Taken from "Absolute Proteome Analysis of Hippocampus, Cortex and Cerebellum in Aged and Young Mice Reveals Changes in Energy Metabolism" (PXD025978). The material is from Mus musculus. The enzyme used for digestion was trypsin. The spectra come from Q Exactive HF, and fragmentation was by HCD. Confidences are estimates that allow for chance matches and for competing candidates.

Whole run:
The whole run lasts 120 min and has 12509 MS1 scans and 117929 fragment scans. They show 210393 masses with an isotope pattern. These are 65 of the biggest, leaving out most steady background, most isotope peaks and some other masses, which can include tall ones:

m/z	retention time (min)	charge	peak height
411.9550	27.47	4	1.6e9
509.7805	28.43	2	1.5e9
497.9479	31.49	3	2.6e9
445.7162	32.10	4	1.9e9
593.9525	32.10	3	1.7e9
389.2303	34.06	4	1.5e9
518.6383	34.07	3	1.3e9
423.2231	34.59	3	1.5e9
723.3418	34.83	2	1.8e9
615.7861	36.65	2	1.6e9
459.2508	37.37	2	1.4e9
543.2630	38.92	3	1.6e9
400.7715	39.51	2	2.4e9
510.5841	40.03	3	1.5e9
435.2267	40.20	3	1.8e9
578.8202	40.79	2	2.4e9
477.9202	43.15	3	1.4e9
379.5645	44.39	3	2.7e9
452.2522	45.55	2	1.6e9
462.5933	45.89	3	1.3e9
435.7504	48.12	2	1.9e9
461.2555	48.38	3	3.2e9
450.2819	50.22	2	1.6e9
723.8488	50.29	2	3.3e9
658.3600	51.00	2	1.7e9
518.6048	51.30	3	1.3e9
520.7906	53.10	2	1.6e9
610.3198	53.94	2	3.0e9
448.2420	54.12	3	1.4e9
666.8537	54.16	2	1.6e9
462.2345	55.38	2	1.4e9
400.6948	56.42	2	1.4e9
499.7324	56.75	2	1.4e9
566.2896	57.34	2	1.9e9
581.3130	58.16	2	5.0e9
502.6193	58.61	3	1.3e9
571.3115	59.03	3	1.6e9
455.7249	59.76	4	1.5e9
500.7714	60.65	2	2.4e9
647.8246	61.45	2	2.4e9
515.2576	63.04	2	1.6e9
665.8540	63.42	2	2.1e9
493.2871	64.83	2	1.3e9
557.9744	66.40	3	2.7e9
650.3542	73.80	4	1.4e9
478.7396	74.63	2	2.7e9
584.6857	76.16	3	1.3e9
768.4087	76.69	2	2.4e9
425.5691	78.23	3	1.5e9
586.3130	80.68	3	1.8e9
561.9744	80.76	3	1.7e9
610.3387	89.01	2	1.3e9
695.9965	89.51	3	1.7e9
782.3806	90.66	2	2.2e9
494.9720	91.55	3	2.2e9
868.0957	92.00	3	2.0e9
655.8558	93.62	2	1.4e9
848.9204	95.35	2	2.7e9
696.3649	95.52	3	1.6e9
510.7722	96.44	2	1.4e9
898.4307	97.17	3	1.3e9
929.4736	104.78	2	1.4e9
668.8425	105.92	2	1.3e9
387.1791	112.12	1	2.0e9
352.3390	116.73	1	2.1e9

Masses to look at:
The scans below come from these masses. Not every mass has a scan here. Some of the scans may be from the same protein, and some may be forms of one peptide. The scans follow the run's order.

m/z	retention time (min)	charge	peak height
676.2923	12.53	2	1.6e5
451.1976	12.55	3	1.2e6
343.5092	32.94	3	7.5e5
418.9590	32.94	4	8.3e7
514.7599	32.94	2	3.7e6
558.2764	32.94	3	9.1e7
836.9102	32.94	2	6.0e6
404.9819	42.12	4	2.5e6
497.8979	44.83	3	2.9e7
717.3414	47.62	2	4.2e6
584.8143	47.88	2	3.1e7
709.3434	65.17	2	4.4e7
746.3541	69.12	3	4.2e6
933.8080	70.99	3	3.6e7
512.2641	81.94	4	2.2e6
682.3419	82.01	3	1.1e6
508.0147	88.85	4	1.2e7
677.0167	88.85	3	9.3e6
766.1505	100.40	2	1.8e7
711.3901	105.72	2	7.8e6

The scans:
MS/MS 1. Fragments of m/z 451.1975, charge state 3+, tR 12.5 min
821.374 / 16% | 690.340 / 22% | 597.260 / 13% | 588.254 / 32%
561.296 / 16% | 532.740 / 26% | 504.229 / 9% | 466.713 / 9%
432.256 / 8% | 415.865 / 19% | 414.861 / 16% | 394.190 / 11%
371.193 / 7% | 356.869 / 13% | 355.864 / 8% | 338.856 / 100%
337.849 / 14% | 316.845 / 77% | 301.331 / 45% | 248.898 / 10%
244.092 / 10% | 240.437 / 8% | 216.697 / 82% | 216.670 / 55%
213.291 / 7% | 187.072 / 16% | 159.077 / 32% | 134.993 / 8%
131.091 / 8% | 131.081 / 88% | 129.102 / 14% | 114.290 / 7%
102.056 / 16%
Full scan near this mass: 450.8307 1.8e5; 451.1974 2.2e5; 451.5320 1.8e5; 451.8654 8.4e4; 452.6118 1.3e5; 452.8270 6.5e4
Top candidate: SAEGGEMEEREK - 99%
From: Calcium-transporting ATPase (Atp2b3, Q0VF55)
Marked peaks: y3 at 432.256, y4 at 561.296, y5 at 690.340, y6 at 821.374, y8++ at 504.229, y9++ at 532.740, y10++ at 597.260, b2 at 159.077, y1-H2O at 129.102, y7-H2O++ at 466.713, y10-H2O++ at 588.254, a2 at 131.081, internal EGG at 244.092, immonium E at 102.056

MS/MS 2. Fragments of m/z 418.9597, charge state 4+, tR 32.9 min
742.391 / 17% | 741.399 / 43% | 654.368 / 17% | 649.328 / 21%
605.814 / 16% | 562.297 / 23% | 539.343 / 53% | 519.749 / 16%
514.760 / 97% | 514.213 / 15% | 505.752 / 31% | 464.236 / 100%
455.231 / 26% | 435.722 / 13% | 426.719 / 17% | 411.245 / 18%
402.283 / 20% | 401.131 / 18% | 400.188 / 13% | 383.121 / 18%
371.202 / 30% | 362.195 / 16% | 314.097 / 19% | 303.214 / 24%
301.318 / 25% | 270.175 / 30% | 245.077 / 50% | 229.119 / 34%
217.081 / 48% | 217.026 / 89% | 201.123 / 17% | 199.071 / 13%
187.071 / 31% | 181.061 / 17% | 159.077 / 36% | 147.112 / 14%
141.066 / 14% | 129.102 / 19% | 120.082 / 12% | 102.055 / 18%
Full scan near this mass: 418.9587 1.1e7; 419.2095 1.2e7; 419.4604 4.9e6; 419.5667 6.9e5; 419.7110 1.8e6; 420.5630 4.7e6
Top candidate: IDESSLTGESDHVRK - 99%
From: Calcium-transporting ATPase (Atp2b3, Q0VF55)
Marked peaks: y1 at 147.112, y2 at 303.214, y3 at 402.283, y4 at 539.343, y4++ at 270.175, y5 at 654.368, y6 at 741.399, y6++ at 371.202, y7++ at 435.722, y8++ at 464.236, y9++ at 514.760, b2 at 229.119, y1-H2O at 129.102, y6-H2O++ at 362.195, y7-H2O++ at 426.719, y8-H2O++ at 455.231, y9-H2O++ at 505.752, y10-H2O++ at 562.297, y11-H2O++ at 605.814, y12-H2O++ at 649.328, b5-H2O at 514.213, a2 at 201.123, internal TG-H2O at 141.066, internal TG at 159.077, internal GE at 187.071, internal ES-H2O at 199.071, internal ES at 217.081, internal DE at 245.077, immonium E at 102.055

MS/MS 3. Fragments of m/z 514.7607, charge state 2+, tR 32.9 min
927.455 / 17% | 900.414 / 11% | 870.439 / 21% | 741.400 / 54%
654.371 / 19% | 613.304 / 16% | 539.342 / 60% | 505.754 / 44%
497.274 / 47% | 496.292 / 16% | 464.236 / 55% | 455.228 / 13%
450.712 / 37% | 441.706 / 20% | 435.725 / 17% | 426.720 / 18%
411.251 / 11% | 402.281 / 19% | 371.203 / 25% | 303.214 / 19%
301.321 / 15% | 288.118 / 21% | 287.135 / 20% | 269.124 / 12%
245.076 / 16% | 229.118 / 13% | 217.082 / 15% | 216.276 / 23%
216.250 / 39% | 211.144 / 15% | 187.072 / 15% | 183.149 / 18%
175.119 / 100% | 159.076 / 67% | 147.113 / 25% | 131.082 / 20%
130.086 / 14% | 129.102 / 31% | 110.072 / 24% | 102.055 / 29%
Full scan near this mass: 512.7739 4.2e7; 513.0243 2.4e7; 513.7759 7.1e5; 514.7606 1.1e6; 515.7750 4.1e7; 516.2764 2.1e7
Compared with scan 2, the neutral mass is about 644.30 Da lighter. The two peak together, so the shorter may have broken off the longer in the ion source. Recurring here: scan 2's y2, y3, y4, y5, y6, y6++, y7++ and y8++.
Top candidate: TGESDHVRK - 99%
From: Calcium-transporting ATPase (Atp2b3, Q0VF55)
Marked peaks: y1 at 147.113, y2 at 303.214, y3 at 402.281, y4 at 539.342, y5 at 654.371, y6 at 741.400, y6++ at 371.203, y7 at 870.439, y7++ at 435.725, y8++ at 464.236, b2 at 159.076, b3 at 288.118, b8++ at 441.706, y1-H2O at 129.102, y1-NH3 at 130.086, y7-H2O++ at 426.720, y8-H2O++ at 455.228, a2 at 131.082, p-H2O++ at 505.754, internal GE at 187.072, internal ES at 217.082, immonium E at 102.055, immonium H at 110.072

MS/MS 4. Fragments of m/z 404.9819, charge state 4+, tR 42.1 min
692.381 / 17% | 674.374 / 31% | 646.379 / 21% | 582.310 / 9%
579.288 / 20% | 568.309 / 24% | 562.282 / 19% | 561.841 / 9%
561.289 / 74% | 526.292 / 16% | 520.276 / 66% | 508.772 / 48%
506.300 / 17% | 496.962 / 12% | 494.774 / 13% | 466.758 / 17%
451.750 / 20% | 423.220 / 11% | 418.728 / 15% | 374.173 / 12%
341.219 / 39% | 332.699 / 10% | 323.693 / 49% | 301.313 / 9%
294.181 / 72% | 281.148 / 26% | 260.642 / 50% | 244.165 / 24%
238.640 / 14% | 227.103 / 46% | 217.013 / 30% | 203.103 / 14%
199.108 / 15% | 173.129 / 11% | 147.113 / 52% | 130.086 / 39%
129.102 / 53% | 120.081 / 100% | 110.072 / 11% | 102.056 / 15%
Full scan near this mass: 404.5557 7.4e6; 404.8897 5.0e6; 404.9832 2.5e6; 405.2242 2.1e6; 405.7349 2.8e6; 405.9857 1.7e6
Top candidate: RRQIYGQNFIPPK - 99%
From: Calcium-transporting ATPase (Atp2b3, Q0VF55)
Marked peaks: y1 at 147.113, y2 at 244.165, y3 at 341.219, b7++ at 451.750, b8++ at 508.772, b9++ at 582.310, y1-H2O at 129.102, y1-NH3 at 130.086, immonium F at 120.081

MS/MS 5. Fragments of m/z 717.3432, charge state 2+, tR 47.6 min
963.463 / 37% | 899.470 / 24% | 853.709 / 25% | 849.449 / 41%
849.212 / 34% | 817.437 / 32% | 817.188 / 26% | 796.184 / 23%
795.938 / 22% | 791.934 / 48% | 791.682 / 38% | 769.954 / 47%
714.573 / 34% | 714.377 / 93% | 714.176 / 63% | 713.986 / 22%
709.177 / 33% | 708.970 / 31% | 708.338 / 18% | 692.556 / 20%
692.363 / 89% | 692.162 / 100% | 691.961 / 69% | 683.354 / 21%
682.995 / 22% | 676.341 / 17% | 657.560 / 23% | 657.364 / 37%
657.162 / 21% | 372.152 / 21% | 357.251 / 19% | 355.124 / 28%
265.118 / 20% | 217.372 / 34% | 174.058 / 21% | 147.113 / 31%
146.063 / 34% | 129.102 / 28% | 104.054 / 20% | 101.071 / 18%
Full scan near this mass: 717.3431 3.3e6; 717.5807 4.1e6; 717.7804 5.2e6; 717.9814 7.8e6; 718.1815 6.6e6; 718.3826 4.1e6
Top candidate: QDGAVAM(ox)EMQPLK - 55%; else QDGAVAMEM(ox)QPLK - 35%
Same sequence; the site is what is uncertain.
From: Calcium-transporting ATPase (Atp2b3, Q0VF55)
Marked peaks for the leading candidate: y1 at 147.113, y3 at 357.251, y8 at 963.463, b4 at 372.152, y1-H2O at 129.102, y8-CH4SO at 899.470, b4-NH3 at 355.124, a1 at 101.071, p-H2O++ at 708.338, immonium M at 104.054

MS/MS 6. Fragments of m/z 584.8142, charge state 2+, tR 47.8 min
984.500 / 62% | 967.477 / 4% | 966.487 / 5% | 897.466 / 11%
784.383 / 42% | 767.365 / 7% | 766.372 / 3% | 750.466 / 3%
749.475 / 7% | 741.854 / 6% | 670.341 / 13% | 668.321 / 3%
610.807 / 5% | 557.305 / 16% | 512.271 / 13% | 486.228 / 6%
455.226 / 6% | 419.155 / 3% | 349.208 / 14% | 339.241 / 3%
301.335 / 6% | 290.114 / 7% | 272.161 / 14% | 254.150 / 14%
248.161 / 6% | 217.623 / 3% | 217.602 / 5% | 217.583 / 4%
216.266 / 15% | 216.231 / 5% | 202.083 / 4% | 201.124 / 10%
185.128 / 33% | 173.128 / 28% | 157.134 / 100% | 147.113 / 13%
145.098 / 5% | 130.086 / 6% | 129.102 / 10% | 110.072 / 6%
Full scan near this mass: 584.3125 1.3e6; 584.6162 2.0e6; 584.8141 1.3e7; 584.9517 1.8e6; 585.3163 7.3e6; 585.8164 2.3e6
Top candidate: AISINSAYTTK - 99%
From: Calcium-transporting ATPase (Atp2b3, Q0VF55)
Marked peaks: y1 at 147.113, y2 at 248.161, y3 at 349.208, y4 at 512.271, y6 at 670.341, y7 at 784.383, y8 at 897.466, y9 at 984.500, b2 at 185.128, b3 at 272.161, y1-H2O at 129.102, y1-NH3 at 130.086, y7-H2O at 766.372, y9-H2O at 966.487, y9-NH3 at 967.477, b3-H2O at 254.150, a2 at 157.134, internal IS-CO at 173.128, internal IS at 201.124, internal NS at 202.083

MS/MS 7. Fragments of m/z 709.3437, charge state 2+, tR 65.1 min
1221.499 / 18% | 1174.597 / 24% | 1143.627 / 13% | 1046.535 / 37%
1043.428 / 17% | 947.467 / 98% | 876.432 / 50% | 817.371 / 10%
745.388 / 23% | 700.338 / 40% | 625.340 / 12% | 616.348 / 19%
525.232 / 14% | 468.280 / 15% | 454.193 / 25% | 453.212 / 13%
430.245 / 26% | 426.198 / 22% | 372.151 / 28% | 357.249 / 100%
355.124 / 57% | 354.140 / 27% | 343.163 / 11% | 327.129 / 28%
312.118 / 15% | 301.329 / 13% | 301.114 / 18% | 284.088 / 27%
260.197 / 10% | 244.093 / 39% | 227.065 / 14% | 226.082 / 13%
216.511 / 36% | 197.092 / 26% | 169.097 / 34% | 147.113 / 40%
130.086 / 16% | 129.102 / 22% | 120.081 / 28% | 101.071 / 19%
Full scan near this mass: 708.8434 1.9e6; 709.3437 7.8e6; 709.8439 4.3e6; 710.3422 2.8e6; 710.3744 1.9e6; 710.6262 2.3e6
Top candidate: QDGAVAMEMQPLK - 99%
From: Calcium-transporting ATPase (Atp2b3, Q0VF55)
Marked peaks: y1 at 147.113, y2 at 260.197, y3 at 357.249, y5 at 616.348, y6 at 745.388, y7 at 876.432, y8 at 947.467, y9 at 1046.535, y11 at 1174.597, b2 at 244.093, b3 at 301.114, b4 at 372.151, y1-H2O at 129.102, y1-NH3 at 130.086, y4-NH3 at 468.280, b2-H2O at 226.082, b2-NH3 at 227.065, b3-NH3 at 284.088, b4-H2O at 354.140, b4-NH3 at 355.124, b5-H2O at 453.212, b5-NH3 at 454.193, b6-NH3 at 525.232, b10-H2O at 1043.428, a1 at 101.071, p-H2O++ at 700.338, internal DGAV at 343.163

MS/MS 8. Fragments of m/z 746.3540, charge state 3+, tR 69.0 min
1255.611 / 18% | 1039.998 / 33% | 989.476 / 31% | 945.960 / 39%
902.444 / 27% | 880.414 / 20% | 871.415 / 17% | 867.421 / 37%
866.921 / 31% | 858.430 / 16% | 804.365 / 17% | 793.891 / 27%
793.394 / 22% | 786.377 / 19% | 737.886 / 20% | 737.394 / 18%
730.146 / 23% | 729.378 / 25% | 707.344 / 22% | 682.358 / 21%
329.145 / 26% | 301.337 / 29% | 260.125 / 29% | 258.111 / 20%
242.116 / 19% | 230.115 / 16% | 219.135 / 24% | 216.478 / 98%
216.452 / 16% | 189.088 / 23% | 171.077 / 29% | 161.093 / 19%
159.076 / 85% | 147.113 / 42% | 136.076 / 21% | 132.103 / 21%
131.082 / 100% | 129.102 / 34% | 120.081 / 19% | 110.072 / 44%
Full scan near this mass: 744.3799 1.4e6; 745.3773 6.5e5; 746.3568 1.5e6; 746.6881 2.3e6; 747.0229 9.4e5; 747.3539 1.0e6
Top candidate: SATSSAFSSRPGSPLHSMETSL - 90%
From: Calcium-transporting ATPase (Atp2b3, Q0VF55)
Marked peaks: y1 at 132.103, y2 at 219.135, y7 at 804.365, y12 at 1255.611, y15++ at 793.394, y16++ at 866.921, y17++ at 902.444, y18++ at 945.960, y19++ at 989.476, y20++ at 1039.998, b2 at 159.076, b3 at 260.125, b3-H2O at 242.116, b4-H2O at 329.145, a2 at 131.082, internal TS-CO at 161.093, internal TS-H2O at 171.077, internal TS at 189.088, immonium H at 110.072, immonium F at 120.081, y15++ isotope at 793.891, y16++ isotope at 867.421

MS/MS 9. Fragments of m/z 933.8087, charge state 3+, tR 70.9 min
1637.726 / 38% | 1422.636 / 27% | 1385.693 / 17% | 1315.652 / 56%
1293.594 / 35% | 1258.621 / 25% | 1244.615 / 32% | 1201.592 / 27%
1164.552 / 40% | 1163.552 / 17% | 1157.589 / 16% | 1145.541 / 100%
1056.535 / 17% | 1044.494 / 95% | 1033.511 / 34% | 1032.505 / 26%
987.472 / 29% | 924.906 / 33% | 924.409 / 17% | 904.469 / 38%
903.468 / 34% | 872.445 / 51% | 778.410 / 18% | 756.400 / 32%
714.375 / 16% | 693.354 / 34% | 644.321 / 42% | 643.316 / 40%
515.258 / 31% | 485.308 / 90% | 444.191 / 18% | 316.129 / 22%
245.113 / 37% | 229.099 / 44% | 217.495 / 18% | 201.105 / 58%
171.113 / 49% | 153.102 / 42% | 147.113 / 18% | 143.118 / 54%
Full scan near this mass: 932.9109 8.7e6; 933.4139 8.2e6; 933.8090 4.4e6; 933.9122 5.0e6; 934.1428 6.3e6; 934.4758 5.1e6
Top candidate: GIIDSTTGEQRQVVAVTGDGTNDGPALK - 99%
From: Calcium-transporting ATPase (Atp2b3, Q0VF55)
Marked peaks: y1 at 147.113, y5 at 485.308, y7 at 714.375, y9 at 872.445, y10 at 987.472, y11 at 1044.494, y12 at 1145.541, y13 at 1244.615, y14 at 1315.652, y21++ at 1056.535, y23++ at 1157.589, y25++ at 1258.621, b2 at 171.113, b13 at 1385.693, b13++ at 693.354, b15++ at 778.410, b2-H2O at 153.102, a2 at 143.118

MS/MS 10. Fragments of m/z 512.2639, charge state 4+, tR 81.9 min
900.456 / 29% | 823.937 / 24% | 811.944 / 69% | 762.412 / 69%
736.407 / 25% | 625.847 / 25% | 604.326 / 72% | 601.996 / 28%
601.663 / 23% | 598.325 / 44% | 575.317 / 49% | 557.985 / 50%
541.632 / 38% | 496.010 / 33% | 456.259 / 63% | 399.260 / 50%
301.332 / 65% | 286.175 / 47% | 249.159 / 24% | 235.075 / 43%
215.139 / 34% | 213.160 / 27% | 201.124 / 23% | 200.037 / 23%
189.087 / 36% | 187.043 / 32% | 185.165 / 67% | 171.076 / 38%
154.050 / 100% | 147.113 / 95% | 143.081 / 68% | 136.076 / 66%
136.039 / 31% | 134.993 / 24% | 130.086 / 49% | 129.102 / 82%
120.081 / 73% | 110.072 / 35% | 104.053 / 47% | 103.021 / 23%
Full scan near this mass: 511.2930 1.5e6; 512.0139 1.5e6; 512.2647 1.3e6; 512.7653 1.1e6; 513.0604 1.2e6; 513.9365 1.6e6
Top candidate: SM(ox)STVIRMPDGGFRLFSK at M+1 - 90%
From: Calcium-transporting ATPase (Atp2b3, Q0VF55)
Marked peaks: y1 at 147.113, y8++ at 456.259, y13++ at 762.412, y14++ at 811.944, y14+++ at 541.632, y15+++ at 575.317, y16+++ at 604.326, b2 at 235.075, y1-H2O at 129.102, y1-NH3 at 130.086, b2-CH4SO at 171.076, p-CH4SO++++ at 496.010, immonium M at 104.053, immonium F at 120.081

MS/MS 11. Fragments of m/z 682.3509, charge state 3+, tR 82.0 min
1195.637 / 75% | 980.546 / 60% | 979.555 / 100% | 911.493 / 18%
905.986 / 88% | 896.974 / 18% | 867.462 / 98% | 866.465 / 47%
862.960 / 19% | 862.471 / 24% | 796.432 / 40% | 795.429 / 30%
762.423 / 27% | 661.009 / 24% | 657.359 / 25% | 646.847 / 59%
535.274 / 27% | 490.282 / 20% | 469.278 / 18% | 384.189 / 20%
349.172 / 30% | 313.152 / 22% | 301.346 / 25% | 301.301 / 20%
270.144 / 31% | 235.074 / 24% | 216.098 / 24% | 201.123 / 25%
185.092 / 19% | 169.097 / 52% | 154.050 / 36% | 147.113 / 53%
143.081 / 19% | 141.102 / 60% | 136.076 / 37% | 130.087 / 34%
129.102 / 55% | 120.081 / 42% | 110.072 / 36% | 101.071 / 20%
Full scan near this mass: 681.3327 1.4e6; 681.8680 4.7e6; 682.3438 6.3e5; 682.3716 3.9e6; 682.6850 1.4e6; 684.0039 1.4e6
Top candidate: SM(ox)STVIRMPDGGFRLFSK - 90%
From: Calcium-transporting ATPase (Atp2b3, Q0VF55)
Marked peaks: y1 at 147.113, y15++ at 862.471, y16++ at 905.986, b2 at 235.074, y1-H2O at 129.102, y1-NH3 at 130.087, y16-H2O++ at 896.974, immonium F at 120.081
Likely interfering peptide: APSQLALFSVSDK, 2+, precursor 681.87. Ions: b2 at 169.097, y3 at 349.172, b4 at 384.189, y5 at 535.274, y7 at 795.429, y8 at 866.465

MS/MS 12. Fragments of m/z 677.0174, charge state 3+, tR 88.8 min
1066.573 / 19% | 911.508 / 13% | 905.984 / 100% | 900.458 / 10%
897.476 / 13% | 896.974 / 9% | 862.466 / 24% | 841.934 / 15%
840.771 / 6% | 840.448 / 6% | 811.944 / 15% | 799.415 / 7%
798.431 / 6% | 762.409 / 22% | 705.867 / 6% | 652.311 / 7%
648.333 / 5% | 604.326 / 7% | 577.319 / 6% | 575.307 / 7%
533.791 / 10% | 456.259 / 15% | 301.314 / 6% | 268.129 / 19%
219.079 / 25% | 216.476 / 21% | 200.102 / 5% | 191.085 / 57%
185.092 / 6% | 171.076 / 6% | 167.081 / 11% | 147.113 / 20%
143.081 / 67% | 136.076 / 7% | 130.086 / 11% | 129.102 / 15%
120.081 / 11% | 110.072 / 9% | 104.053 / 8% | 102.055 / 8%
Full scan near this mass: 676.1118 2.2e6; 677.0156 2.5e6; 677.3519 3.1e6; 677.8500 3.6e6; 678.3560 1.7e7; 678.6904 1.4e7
Relative to scan 11, the neutral mass is about 16.00 Da lighter. The peaks in common include scan 11's y1, y15++ and y16++. Moved by the same mass: that scan's b2 to 219.079.
Top candidate: SMSTVIRMPDGGFRLFSK - 90%
From: Calcium-transporting ATPase (Atp2b3, Q0VF55)
Marked peaks: y1 at 147.113, y8 at 911.508, y8++ at 456.259, y12++ at 705.867, y13++ at 762.409, y14++ at 811.944, y15++ at 862.466, y16++ at 905.984, y16+++ at 604.326, b2 at 219.079, y1-H2O at 129.102, y1-NH3 at 130.086, y16-H2O++ at 896.974, y16-NH3++ at 897.476, a2 at 191.085, immonium M at 104.053, immonium F at 120.081

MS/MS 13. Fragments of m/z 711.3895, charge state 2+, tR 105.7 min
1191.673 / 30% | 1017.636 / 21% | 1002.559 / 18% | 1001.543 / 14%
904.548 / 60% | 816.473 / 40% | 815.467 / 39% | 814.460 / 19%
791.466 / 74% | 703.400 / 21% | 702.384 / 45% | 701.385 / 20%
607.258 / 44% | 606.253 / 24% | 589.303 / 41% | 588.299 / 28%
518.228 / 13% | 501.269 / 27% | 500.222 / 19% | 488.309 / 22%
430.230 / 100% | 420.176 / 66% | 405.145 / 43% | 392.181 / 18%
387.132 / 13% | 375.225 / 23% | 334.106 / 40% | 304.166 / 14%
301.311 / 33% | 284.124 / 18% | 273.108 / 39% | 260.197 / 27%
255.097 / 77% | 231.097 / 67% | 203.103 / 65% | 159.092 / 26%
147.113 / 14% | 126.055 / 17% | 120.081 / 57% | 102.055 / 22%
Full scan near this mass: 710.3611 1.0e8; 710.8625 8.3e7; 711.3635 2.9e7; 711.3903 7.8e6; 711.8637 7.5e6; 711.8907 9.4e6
Top candidate: TECALLGFVLDLK - 99%
From: Calcium-transporting ATPase (Atp2b3, Q0VF55)
Marked peaks: y1 at 147.113, y2 at 260.197, y3 at 375.225, y4 at 488.309, y7 at 791.466, y8 at 904.548, y9 at 1017.636, y11 at 1191.673, b2 at 231.097, b3 at 334.106, b4 at 405.145, b5 at 518.228, b4-H2O at 387.132, b5-H2O at 500.222, a2 at 203.103, p-H2O++ at 702.384, internal GFV at 304.166, immonium E at 102.055, immonium F at 120.081

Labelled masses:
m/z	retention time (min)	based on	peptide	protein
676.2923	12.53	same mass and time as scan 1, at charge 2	SAEGGEMEEREK	Atp2b3
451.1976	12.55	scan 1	SAEGGEMEEREK	Atp2b3
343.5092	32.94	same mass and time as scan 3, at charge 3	TGESDHVRK	Atp2b3
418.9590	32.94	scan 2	IDESSLTGESDHVRK	Atp2b3
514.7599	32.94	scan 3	TGESDHVRK	Atp2b3
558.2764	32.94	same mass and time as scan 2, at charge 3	IDESSLTGESDHVRK	Atp2b3
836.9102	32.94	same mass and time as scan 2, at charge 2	IDESSLTGESDHVRK	Atp2b3
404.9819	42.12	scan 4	RRQIYGQNFIPPK	Atp2b3
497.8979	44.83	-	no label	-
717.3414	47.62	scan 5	QDGAVAM(ox)EMQPLK (site uncertain)	Atp2b3
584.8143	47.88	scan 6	AISINSAYTTK	Atp2b3
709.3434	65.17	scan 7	QDGAVAMEMQPLK	Atp2b3
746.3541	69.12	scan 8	SATSSAFSSRPGSPLHSMETSL	Atp2b3
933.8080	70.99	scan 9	GIIDSTTGEQRQVVAVTGDGTNDGPALK	Atp2b3
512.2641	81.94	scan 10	SM(ox)STVIRMPDGGFRLFSK at M+1	Atp2b3
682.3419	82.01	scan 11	SM(ox)STVIRMPDGGFRLFSK	Atp2b3
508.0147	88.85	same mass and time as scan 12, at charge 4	SMSTVIRMPDGGFRLFSK	Atp2b3
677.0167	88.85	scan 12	SMSTVIRMPDGGFRLFSK	Atp2b3
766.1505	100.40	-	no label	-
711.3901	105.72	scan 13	TECALLGFVLDLK	Atp2b3

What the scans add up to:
- Scans 1, 2, 3, 4, 5, 6, 7, 8, 9, 10, 11, 12 and 13: 10 peptides of Calcium-transporting ATPase (Atp2b3, Q0VF55). These scans cover residues 81-93, 239-253, 323-347, 515-525, 543-555, 582-599, 776-803 and 1199-1220 of its 1220 residues.